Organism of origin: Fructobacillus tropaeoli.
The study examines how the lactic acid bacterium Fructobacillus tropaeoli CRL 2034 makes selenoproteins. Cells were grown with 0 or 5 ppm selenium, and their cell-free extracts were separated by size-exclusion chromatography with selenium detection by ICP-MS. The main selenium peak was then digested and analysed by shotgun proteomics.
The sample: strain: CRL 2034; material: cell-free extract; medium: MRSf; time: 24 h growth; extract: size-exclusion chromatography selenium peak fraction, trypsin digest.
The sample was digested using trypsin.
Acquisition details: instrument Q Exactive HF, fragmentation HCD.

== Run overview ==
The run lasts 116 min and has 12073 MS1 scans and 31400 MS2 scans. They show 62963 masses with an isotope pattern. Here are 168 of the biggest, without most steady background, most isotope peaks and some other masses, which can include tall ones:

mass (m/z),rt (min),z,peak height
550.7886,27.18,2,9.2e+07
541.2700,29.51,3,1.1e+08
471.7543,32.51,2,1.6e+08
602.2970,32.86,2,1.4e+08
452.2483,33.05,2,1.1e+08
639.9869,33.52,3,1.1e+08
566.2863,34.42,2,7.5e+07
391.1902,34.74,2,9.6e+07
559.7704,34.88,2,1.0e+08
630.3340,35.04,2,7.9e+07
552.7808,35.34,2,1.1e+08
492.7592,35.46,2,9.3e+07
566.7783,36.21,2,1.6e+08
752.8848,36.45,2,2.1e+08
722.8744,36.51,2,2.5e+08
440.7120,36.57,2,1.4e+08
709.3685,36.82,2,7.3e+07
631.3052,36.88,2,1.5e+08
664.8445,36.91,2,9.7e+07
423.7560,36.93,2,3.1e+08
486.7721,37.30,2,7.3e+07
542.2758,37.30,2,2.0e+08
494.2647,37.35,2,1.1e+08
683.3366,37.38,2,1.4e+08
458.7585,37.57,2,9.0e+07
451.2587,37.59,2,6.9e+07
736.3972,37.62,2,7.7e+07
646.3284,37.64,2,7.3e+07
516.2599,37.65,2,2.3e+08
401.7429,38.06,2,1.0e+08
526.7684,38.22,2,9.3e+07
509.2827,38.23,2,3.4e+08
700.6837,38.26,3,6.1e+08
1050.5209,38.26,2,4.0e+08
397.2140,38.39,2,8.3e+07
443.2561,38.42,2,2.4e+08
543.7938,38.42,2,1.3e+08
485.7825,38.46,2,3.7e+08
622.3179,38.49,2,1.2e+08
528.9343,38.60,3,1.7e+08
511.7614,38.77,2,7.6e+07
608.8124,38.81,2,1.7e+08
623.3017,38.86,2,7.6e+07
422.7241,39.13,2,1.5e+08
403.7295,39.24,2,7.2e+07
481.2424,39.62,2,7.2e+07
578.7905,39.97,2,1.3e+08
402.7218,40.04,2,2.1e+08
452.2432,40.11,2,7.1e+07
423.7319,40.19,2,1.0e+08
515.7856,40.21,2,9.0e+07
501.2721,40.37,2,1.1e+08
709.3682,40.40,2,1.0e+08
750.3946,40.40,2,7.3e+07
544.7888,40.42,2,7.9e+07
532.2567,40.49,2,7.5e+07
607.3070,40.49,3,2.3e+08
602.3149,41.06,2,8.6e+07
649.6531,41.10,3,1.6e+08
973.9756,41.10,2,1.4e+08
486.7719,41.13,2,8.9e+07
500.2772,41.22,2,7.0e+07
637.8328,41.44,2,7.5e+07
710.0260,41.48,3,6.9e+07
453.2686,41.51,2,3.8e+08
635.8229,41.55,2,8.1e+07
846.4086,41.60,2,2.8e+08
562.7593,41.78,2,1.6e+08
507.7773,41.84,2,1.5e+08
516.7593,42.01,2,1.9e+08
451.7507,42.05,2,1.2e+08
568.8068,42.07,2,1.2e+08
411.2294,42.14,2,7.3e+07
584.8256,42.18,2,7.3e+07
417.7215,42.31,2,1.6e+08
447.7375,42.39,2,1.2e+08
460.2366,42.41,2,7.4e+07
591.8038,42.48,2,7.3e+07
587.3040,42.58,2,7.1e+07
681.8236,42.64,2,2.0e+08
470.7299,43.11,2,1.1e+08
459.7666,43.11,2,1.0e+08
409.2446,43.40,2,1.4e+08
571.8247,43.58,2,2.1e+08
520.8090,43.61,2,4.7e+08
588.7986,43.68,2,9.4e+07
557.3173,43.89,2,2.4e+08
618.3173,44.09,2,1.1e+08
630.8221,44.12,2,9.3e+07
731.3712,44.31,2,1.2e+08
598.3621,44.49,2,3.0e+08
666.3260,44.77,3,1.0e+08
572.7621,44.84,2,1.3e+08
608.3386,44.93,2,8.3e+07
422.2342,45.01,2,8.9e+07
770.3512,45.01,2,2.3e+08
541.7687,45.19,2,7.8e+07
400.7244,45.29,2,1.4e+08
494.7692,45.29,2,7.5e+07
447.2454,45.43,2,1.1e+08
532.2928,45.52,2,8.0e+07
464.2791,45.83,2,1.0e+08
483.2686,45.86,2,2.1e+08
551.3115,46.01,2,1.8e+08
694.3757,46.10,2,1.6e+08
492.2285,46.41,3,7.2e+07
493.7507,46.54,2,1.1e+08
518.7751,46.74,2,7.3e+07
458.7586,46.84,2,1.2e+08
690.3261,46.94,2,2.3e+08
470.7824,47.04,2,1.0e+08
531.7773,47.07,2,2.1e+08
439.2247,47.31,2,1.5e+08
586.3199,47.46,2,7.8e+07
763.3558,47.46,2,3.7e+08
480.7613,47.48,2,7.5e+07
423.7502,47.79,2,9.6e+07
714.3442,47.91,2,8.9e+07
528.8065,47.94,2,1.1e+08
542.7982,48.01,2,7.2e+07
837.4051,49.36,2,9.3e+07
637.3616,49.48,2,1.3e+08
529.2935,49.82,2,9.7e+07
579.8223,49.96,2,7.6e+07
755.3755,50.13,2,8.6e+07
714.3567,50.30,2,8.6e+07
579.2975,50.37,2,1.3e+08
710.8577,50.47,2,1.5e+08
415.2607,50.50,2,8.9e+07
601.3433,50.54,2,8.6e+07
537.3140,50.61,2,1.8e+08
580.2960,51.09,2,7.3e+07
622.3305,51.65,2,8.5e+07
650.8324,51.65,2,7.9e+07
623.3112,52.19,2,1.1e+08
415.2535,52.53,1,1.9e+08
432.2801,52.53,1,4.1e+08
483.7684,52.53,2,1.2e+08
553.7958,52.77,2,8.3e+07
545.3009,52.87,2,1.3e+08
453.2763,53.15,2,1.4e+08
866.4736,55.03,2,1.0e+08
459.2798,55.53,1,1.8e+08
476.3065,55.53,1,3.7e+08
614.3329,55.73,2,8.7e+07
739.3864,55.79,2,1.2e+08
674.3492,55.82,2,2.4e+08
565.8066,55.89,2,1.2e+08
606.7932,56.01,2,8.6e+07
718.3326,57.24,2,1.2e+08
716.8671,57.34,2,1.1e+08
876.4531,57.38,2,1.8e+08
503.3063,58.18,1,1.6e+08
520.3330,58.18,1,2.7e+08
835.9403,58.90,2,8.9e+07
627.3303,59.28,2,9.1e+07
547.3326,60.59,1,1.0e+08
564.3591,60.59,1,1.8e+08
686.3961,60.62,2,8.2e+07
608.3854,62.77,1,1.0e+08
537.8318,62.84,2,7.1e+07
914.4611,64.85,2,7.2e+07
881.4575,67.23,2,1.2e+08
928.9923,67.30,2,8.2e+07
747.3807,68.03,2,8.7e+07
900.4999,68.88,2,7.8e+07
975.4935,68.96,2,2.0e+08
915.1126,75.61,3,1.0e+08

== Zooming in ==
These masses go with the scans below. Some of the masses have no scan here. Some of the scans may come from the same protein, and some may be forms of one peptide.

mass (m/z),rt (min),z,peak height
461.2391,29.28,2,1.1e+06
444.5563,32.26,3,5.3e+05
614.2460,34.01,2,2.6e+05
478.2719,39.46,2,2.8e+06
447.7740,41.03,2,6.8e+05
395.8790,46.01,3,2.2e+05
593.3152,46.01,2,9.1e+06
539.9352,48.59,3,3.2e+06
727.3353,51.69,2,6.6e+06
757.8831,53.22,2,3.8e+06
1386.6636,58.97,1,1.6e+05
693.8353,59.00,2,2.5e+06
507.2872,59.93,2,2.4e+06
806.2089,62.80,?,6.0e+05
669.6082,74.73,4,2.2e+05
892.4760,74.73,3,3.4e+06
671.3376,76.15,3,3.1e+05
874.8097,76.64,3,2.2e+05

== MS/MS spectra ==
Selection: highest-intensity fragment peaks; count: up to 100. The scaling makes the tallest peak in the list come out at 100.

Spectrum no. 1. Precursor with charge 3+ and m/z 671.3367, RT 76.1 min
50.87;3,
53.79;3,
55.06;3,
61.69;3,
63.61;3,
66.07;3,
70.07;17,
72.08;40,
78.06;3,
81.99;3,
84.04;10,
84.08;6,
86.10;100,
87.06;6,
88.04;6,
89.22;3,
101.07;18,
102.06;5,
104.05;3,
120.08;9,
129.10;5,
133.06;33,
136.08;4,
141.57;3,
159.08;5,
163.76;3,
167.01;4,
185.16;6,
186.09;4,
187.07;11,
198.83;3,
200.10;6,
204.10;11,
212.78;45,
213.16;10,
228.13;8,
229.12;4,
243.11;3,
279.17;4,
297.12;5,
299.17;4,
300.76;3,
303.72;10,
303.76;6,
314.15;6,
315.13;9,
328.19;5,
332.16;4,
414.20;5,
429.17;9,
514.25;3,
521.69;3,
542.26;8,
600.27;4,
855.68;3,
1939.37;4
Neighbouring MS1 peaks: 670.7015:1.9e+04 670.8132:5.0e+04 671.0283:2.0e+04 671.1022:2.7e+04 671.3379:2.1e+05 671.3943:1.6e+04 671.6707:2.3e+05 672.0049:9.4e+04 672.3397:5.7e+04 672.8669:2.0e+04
Peptide call: DAQNIADDLGQDLVLVQAN - very likely, 90%
Assigned peaks: 133.06 [y1], 204.10 [y2], 332.16 [y3], 187.07 [b2], 315.13 [b3], 429.17 [b4], 542.26 [b5], 186.09 [y2-H2O], 314.15 [y3-H2O], 414.20 [y4-NH3], 297.12 [b3-H2O], 88.04 [a1], 159.08 [a2], 185.16 [internal-LV-CO], 200.10 [internal-AQ], 213.16 [internal-LV], 228.13 [internal-NI], 229.12 [internal-DL], 243.11 [internal-QN], 299.17 [internal-NIA], 328.19 [internal-DLV], 72.08 [imm V], 84.04 [imm Q-NH3], 86.10 [imm L/I], 87.06 [imm N], 101.07 [imm Q]

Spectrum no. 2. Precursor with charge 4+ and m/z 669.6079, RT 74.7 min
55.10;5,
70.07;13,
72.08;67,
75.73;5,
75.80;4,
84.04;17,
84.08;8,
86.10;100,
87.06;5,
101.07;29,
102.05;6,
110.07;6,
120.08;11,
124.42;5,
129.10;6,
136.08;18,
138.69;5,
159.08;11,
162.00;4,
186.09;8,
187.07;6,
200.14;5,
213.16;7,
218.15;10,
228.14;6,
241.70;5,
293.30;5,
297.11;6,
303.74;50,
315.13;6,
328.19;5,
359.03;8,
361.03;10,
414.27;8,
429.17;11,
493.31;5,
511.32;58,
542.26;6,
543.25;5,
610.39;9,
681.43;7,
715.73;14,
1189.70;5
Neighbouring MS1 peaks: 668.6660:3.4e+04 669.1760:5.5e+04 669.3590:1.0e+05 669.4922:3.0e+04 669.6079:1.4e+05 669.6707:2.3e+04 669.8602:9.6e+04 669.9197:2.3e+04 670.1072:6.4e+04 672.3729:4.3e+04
Peptide call: DAQNIADDLGQDLVLVQANAVPPVAK picked at isotope +1 - very likely, 90%
Assigned peaks: 218.15 [y2], 414.27 [y4], 511.32 [y5], 610.39 [y6], 681.43 [y7], 187.07 [b2], 315.13 [b3], 429.17 [b4], 542.26 [b5], 129.10 [y1-H2O], 200.14 [y2-H2O], 1189.70 [y12-NH3], 297.11 [b3-H2O], 159.08 [a2], 186.09 [internal-GQ], 213.16 [internal-LV], 228.14 [internal-NI], 328.19 [internal-DLV], 70.07 [imm P], 72.08 [imm V], 84.04 [imm Q-NH3], 84.08 [imm K-NH3], 86.10 [imm L/I], 87.06 [imm N], 101.07 [imm Q]

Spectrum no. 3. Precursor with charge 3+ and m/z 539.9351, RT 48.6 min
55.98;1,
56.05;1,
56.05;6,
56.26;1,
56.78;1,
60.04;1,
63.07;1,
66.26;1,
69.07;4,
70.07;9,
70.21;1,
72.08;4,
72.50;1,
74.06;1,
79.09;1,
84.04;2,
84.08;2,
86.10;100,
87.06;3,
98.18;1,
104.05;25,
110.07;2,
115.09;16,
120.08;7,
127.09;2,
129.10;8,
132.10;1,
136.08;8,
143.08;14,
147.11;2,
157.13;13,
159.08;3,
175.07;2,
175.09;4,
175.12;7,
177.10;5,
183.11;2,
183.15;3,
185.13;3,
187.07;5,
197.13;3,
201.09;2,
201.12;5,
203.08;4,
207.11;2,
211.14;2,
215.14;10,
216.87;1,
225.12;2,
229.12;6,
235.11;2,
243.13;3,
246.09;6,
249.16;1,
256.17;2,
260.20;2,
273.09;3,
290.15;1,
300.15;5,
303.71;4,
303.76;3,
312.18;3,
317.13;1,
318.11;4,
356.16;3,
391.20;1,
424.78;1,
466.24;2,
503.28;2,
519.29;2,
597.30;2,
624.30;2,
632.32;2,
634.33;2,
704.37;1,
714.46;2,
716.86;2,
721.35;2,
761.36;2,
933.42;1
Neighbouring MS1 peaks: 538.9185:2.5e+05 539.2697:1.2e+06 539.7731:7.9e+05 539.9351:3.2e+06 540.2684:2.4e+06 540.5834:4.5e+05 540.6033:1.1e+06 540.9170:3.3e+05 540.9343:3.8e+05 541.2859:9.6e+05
Peptide call: unknown

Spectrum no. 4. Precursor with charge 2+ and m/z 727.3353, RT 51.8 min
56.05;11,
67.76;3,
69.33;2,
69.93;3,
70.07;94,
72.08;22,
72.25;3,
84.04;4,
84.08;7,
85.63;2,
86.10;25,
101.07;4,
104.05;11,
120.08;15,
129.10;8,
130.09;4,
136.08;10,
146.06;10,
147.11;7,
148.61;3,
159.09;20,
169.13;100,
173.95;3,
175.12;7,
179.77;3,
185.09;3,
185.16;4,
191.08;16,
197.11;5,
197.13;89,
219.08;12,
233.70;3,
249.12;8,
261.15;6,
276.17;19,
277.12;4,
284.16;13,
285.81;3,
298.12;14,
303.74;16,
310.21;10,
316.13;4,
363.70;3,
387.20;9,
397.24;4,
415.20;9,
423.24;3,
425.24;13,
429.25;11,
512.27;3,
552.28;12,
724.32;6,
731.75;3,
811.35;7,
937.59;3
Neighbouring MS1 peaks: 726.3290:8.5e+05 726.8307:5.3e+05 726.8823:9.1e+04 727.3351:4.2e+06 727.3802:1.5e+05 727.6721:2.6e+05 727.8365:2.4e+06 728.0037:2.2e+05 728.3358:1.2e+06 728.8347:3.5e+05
Peptide call: MSPVIDSGDFETR - near certain, 99%
Assigned peaks: 175.12 [y1], 276.17 [y2], 552.28 [y4], 724.32 [y6], 811.35 [y7], 219.08 [b2], 316.13 [b3], 415.20 [b4], 298.12 [b3-H2O], 191.08 [a2], 387.20 [a4], 169.13 [internal-PV-CO], 185.09 [internal-SP], 197.13 [internal-PV], 249.12 [internal-FE-CO], 277.12 [internal-FE], 284.16 [internal-SPV], 310.21 [internal-PVI], 397.24 [internal-SPVI], 425.24 [internal-PVID], 512.27 [internal-PVIDS], 70.07 [imm P], 72.08 [imm V], 84.04 [imm E-H2O], 86.10 [imm L/I], 104.05 [imm M], 120.08 [imm F]

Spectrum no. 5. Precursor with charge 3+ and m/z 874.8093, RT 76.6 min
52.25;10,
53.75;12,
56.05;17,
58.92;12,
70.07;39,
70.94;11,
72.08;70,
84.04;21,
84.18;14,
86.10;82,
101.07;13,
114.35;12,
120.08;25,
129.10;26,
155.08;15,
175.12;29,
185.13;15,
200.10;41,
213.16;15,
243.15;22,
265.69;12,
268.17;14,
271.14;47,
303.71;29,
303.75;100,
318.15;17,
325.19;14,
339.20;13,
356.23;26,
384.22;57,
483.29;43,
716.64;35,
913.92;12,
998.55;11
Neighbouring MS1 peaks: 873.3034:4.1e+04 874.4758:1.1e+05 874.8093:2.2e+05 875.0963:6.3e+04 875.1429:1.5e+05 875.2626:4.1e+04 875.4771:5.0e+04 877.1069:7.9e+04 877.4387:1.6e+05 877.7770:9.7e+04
Peptide call: no reliable match

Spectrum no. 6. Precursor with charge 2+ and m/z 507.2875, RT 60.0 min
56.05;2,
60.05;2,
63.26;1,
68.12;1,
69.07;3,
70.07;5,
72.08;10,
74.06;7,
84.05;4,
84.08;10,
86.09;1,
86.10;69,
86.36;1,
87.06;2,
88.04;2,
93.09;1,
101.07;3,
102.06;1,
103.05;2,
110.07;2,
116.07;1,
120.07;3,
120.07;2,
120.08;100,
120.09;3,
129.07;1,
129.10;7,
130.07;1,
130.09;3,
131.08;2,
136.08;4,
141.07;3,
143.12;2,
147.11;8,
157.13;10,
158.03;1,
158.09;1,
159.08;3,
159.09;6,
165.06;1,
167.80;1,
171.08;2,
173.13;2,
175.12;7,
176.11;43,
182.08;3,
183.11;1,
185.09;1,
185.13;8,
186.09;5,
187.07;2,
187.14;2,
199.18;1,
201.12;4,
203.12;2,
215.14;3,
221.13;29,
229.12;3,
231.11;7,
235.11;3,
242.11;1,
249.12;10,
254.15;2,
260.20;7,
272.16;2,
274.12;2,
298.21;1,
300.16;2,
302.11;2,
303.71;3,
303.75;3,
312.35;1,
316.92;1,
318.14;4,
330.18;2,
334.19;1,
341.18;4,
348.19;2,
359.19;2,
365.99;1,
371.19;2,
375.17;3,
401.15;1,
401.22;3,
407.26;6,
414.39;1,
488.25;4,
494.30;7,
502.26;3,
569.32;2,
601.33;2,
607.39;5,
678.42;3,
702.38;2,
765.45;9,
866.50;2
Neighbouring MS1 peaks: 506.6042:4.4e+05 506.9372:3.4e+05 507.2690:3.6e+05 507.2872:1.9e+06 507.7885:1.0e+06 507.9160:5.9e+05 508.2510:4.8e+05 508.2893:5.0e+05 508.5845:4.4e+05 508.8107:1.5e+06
Peptide call: FTSAISFLK - near certain, 99%
Assigned peaks: 147.11 [y1], 260.20 [y2], 407.26 [y3], 494.30 [y4], 607.39 [y5], 678.42 [y6], 765.45 [y7], 866.50 [y8], 249.12 [b2], 129.10 [y1-H2O], 130.09 [y1-NH3], 231.11 [b2-H2O], 318.14 [b3-H2O], 502.26 [b5-H2O], 221.13 [a2], 131.08 [internal-SA-CO], 141.07 [internal-SA-H2O], 157.13 [internal-AI-CO], 159.08 [internal-SA], 173.13 [internal-IS-CO], 183.11 [internal-IS-H2O], 185.13 [internal-AI], 201.12 [internal-IS], 235.11 [internal-SF], 254.15 [internal-SAI-H2O], 272.16 [internal-SAI], 330.18 [internal-ISF-H2O], 348.19 [internal-ISF], 359.19 [internal-SAIS], 60.05 [imm S], 74.06 [imm T], 84.08 [imm K-NH3], 86.10 [imm L/I], 120.08 [imm F]
Apparently also in the isolation window: ADIALANFTVTPER, 3+, precursor 506.60. Ions: 175.12 [y1], 187.07 [b2], 300.16 [b3], 371.19 [b4], 401.22 [y3], 601.33 [y5]

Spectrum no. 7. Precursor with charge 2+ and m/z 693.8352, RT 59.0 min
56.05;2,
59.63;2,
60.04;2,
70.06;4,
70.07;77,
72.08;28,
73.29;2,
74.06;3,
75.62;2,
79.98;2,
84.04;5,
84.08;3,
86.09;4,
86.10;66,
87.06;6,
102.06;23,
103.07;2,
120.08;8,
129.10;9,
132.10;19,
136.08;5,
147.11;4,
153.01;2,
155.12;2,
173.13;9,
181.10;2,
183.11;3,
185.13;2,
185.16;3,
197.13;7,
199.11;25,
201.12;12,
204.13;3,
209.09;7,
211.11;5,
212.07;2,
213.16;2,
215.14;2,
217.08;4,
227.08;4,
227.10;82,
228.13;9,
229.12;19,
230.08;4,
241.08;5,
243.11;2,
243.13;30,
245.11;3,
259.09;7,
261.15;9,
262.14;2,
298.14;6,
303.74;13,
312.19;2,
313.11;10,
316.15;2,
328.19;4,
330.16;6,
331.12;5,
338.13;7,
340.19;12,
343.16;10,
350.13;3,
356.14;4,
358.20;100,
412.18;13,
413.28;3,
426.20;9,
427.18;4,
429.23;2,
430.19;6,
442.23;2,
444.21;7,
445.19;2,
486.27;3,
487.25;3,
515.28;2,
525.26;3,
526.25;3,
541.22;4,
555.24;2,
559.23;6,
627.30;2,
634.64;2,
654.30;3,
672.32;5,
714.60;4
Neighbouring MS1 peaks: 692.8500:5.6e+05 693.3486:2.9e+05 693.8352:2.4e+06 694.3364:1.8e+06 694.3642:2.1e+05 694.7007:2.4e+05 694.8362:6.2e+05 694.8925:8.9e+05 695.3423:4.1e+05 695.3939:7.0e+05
Peptide call: INDTVEVEEPEL - near certain, 99%
Assigned peaks: 132.10 [y1], 261.15 [y2], 358.20 [y3], 487.25 [y4], 228.13 [b2], 343.16 [b3], 444.21 [b4], 672.32 [b6], 243.13 [y2-H2O], 340.19 [y3-H2O], 211.11 [b2-NH3], 426.20 [b4-H2O], 427.18 [b4-NH3], 525.26 [b5-H2O], 526.25 [b5-NH3], 654.30 [b6-H2O], 173.13 [internal-TV-CO], 183.11 [internal-TV-H2O], 199.11 [internal-EP-CO], 201.12 [internal-TV], 209.09 [internal-EP-H2O], 217.08 [internal-DT], 227.10 [internal-EP], 229.12 [internal-VE], 230.08 [internal-ND], 241.08 [internal-EE-H2O], 259.09 [internal-EE], 298.14 [internal-DTV-H2O], 313.11 [internal-NDT-H2O], 316.15 [internal-DTV], 328.19 [internal-VEV], 330.16 [internal-TVE], 331.12 [internal-NDT], 338.13 [internal-EEP-H2O], 356.14 [internal-EEP], 430.19 [internal-NDTV], 445.19 [internal-DTVE], 70.07 [imm P], 72.08 [imm V], 74.06 [imm T], 84.04 [imm E-H2O], 86.10 [imm L/I], 87.06 [imm N], 102.06 [imm E]

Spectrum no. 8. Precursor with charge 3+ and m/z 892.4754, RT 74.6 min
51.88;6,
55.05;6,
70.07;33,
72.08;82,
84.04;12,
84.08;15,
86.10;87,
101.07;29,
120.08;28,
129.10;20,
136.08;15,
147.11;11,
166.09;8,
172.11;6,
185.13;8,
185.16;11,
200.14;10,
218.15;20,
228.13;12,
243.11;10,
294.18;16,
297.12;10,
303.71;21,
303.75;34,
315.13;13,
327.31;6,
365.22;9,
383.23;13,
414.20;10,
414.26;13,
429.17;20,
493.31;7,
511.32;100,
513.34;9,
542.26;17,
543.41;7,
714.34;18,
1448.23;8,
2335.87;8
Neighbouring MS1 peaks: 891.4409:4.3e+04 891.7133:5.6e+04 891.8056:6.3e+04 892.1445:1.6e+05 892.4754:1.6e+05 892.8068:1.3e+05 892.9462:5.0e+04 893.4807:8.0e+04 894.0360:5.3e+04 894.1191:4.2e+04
Peptide call: DAQNIADDLGQDLVLVQANAVPPVAK picked at isotope +1 - very likely, 90%
Assigned peaks: 147.11 [y1], 218.15 [y2], 511.32 [y5], 315.13 [b3], 429.17 [b4], 542.26 [b5], 129.10 [y1-H2O], 200.14 [y2-H2O], 297.12 [b3-H2O], 185.13 [internal-IA], 228.13 [internal-NI], 243.11 [internal-QN], 294.18 [internal-VPP], 365.22 [internal-AVPP], 414.20 [internal-NIAD], 70.07 [imm P], 72.08 [imm V], 84.04 [imm Q-NH3], 84.08 [imm K-NH3], 86.10 [imm L/I], 101.07 [imm Q]

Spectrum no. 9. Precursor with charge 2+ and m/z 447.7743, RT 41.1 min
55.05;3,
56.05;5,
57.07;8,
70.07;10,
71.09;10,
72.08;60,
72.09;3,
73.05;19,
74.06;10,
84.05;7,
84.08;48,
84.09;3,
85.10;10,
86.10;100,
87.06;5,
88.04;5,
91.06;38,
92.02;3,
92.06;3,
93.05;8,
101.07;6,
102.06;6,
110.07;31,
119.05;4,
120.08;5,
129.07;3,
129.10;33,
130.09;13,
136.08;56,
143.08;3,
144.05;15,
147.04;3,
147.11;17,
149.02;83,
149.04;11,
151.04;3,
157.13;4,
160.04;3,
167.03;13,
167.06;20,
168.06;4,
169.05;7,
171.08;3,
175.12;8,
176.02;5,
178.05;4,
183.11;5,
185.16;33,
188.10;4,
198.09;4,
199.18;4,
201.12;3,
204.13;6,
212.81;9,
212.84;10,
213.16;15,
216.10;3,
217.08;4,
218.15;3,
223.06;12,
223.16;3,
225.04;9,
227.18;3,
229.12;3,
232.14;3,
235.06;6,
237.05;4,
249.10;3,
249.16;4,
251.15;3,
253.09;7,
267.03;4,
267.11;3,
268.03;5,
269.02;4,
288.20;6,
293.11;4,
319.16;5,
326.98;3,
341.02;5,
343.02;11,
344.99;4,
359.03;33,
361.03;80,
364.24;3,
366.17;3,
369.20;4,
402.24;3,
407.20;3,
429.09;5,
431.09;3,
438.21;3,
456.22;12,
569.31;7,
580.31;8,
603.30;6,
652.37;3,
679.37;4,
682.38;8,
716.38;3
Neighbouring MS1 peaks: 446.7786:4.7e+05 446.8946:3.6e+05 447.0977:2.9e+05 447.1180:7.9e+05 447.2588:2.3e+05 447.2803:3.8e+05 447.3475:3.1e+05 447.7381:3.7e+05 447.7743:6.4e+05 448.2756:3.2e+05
Peptide call: VLLIHDGK - near certain, 99%
Assigned peaks: 147.11 [y1], 204.13 [y2], 319.16 [y3], 456.22 [y4], 569.31 [y5], 682.38 [y6], 213.16 [b2], 129.10 [y1-H2O], 130.09 [y1-NH3], 438.21 [y4-H2O], 185.16 [a2], 364.24 [internal-LIH], 366.17 [internal-IHD], 72.08 [imm V], 84.08 [imm K-NH3], 86.10 [imm L/I], 88.04 [imm D], 110.07 [imm H]

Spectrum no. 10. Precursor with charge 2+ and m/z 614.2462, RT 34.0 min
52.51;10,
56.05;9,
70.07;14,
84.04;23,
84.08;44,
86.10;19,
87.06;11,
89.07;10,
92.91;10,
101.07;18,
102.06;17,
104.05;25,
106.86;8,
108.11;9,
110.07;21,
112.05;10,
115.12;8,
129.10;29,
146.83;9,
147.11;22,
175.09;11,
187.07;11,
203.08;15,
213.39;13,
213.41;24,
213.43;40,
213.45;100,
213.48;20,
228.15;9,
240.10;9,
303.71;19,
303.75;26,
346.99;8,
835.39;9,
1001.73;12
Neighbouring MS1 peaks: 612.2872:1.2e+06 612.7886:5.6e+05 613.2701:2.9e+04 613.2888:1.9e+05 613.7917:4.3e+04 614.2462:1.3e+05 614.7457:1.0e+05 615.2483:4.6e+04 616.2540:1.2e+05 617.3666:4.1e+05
Peptide call: no reliable match

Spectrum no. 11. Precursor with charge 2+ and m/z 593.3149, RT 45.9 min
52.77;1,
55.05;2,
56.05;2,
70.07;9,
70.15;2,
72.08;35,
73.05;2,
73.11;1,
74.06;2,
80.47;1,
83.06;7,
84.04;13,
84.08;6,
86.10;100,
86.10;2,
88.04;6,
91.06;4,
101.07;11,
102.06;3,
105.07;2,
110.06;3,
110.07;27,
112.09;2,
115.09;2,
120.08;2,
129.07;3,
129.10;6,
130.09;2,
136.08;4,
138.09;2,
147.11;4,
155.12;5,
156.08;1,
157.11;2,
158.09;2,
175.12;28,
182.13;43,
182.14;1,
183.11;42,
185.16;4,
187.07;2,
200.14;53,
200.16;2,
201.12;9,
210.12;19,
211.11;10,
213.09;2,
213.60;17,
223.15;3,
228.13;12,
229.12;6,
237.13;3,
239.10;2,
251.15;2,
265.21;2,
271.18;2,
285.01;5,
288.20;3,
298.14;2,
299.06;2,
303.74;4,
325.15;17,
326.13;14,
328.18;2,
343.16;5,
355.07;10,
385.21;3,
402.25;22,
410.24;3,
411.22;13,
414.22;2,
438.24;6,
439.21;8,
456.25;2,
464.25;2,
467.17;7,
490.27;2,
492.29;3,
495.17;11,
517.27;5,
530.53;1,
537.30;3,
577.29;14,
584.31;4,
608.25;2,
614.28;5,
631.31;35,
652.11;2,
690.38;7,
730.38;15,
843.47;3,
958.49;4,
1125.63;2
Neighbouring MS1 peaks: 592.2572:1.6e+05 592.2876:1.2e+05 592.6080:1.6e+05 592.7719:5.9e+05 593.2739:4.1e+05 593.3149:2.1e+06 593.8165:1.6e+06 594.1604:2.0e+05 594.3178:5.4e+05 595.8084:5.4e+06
Peptide call: QVDLVNDNIR - near certain, 99%
Assigned peaks: 175.12 [y1], 288.20 [y2], 402.25 [y3], 517.27 [y4], 631.31 [y5], 730.38 [y6], 843.47 [y7], 958.49 [y8], 228.13 [b2], 343.16 [b3], 456.25 [b4], 157.11 [y1-H2O], 158.09 [y1-NH3], 271.18 [y2-NH3], 385.21 [y3-NH3], 614.28 [y5-NH3], 210.12 [b2-H2O], 211.11 [b2-NH3], 325.15 [b3-H2O], 326.13 [b3-NH3], 438.24 [b4-H2O], 439.21 [b4-NH3], 537.30 [b5-H2O], 101.07 [a1], 200.14 [a2], 584.31 [parent-H2O 2+], 201.12 [internal-DL-CO], 229.12 [internal-DL], 328.18 [internal-VDL], 72.08 [imm V], 84.04 [imm Q-NH3], 86.10 [imm L/I], 88.04 [imm D], 112.09 [imm R-NH3]

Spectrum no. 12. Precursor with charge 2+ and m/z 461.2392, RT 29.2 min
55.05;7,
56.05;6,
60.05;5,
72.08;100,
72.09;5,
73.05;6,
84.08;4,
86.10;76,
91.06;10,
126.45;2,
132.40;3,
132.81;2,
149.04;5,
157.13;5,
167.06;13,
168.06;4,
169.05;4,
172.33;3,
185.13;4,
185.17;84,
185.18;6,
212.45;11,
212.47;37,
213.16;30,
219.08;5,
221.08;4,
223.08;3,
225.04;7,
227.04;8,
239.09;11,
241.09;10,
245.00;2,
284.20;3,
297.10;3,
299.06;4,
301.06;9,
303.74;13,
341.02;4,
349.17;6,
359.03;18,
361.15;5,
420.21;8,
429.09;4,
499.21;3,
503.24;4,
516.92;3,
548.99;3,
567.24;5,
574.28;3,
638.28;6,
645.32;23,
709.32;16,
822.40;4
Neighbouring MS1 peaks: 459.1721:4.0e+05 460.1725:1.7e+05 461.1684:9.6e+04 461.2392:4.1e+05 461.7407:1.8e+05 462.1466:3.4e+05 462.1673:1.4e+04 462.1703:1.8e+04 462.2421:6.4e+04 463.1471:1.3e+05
Peptide call: VLAAM[Oxidation]ASDK - near certain, 99%
Assigned peaks: 349.17 [y3], 420.21 [y4], 567.24 [y5], 638.28 [y6], 709.32 [y7], 822.40 [y8], 213.16 [b2], 284.20 [b3], 503.24 [y5-CH4SO], 574.28 [y6-CH4SO], 645.32 [y7-CH4SO], 185.17 [a2], 157.13 [internal-LA-CO], 185.13 [internal-LA], 219.08 [internal-AM[Oxidation]], 361.15 [internal-AAM[Oxidation]A], 60.05 [imm S], 72.08 [imm V], 84.08 [imm K-NH3], 86.10 [imm L/I]

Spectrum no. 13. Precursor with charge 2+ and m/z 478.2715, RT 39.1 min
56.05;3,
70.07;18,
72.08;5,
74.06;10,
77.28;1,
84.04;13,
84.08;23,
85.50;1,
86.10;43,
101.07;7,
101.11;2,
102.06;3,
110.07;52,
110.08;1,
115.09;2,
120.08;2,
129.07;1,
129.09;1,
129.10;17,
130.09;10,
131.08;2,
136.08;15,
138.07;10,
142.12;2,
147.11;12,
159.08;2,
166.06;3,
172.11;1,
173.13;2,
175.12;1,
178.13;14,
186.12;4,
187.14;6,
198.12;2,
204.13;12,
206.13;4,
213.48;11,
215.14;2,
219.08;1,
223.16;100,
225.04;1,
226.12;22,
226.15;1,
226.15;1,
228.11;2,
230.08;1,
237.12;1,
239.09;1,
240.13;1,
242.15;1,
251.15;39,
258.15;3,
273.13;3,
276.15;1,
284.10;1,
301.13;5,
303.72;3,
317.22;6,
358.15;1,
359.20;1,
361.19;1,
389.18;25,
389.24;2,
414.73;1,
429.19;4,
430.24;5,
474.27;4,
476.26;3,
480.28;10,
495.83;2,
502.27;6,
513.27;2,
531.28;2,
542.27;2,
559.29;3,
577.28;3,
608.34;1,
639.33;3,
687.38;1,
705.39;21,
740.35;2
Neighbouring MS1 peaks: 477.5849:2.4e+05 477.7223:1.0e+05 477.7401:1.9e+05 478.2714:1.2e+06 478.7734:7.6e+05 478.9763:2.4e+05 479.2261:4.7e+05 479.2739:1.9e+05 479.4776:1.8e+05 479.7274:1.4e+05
Peptide call: HIPQYLGK - near certain, 99%
Assigned peaks: 147.11 [y1], 204.13 [y2], 317.22 [y3], 480.28 [y4], 608.34 [y5], 705.39 [y6], 251.15 [b2], 476.26 [b4], 639.33 [b5], 129.10 [y1-H2O], 130.09 [y1-NH3], 186.12 [y2-H2O], 223.16 [a2], 198.12 [internal-PQ-CO], 226.12 [internal-PQ], 389.18 [internal-PQY], 502.27 [internal-IPQY], 70.07 [imm P], 84.04 [imm Q-NH3], 84.08 [imm K-NH3], 86.10 [imm L/I], 101.07 [imm Q], 101.11 [imm K], 110.07 [imm H], 136.08 [imm Y]

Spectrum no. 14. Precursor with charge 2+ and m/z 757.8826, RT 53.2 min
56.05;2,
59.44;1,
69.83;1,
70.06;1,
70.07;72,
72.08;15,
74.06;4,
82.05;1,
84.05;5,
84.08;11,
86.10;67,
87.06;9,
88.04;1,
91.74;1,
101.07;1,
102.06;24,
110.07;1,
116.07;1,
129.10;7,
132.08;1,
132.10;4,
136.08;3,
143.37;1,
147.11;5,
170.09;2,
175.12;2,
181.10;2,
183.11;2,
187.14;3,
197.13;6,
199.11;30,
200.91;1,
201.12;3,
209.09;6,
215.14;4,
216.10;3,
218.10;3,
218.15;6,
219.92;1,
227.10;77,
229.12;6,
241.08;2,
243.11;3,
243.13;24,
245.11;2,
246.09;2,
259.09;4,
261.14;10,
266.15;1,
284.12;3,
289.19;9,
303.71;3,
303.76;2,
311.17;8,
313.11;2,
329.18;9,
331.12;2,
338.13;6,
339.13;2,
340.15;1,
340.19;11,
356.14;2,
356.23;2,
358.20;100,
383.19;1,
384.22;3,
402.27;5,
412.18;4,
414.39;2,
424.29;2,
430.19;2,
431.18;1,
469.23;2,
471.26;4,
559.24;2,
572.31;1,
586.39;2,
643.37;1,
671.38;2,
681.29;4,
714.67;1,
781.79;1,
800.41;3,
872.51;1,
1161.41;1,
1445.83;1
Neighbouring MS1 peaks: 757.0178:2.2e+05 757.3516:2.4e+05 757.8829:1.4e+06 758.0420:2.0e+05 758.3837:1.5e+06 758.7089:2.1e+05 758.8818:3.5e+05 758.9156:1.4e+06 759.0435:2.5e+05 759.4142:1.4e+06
Relative to scan 7, the neutral mass is about 128.09 Da heavier. Recurring here: scan 7's y1, y2 and y3. Shifted by that mass: scan 7's b2 to 356.23 (b3 here), b3 to 471.26 (b4 here), b4 to 572.31 (b5 here), b6 to 800.41 (b7 here).
Peptide call: KINDTVEVEEPEL - near certain, 99%
Assigned peaks: 132.10 [y1], 261.14 [y2], 358.20 [y3], 356.23 [b3], 471.26 [b4], 572.31 [b5], 671.38 [b6], 800.41 [b7], 243.13 [y2-H2O], 340.19 [y3-H2O], 469.23 [y4-H2O], 183.11 [internal-TV-H2O], 199.11 [internal-EP-CO], 201.12 [internal-TV], 209.09 [internal-EP-H2O], 227.10 [internal-EP], 229.12 [internal-VE], 241.08 [internal-EE-H2O], 259.09 [internal-EE], 313.11 [internal-NDT-H2O], 331.12 [internal-NDT], 338.13 [internal-EEP-H2O], 356.14 [internal-EEP], 430.19 [internal-NDTV], 70.07 [imm P], 72.08 [imm V], 74.06 [imm T], 84.05 [imm E-H2O], 84.08 [imm K-NH3], 86.10 [imm L/I], 87.06 [imm N], 88.04 [imm D], 102.06 [imm E]

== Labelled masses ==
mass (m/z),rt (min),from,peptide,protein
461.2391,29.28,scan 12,VLAAM[Oxidation]ASDK,Amino acid:H+ symporter family (PotE) (A0A3F3HE43)
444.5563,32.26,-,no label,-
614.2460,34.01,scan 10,no label,-
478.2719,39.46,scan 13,HIPQYLGK,Amino acid:H+ symporter family (PotE) (A0A3F3HE43)
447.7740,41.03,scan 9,VLLIHDGK,infC
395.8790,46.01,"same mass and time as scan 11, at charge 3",QVDLVNDNIR,infC
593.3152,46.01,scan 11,QVDLVNDNIR,infC
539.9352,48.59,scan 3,no label,-
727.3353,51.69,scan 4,MSPVIDSGDFETR,infC
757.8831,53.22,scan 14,KINDTVEVEEPEL,Amino acid:H+ symporter family (PotE) (A0A3F3HE43)
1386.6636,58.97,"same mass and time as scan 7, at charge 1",INDTVEVEEPEL,Amino acid:H+ symporter family (PotE) (A0A3F3HE43)
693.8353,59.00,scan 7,INDTVEVEEPEL,Amino acid:H+ symporter family (PotE) (A0A3F3HE43)
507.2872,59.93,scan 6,FTSAISFLK,Amino acid:H+ symporter family (PotE) (A0A3F3HE43)
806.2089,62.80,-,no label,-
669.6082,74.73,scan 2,DAQNIADDLGQDLVLVQANAVPPVAK picked at isotope +1,infC
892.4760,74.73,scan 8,DAQNIADDLGQDLVLVQANAVPPVAK picked at isotope +1,infC
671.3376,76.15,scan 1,DAQNIADDLGQDLVLVQAN,infC
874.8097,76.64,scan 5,no label,-

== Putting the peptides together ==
- Scans 1, 2, 4, 8, 9 and 11: 5 peptides of Translation initiation factor IF-3 (infC, A0ABM9MRF9). These scans cover residues 66-75, 79-86, 94-119 and 151-163 of its 231 residues.
- Scans 6, 7, 12, 13 and 14: 5 peptides of Amino acid:H+ symporter family (PotE) (FTRO_0030890, A0A3F3HE43). These scans cover residues 158-166, 318-334 and 524-536 of its 536 residues.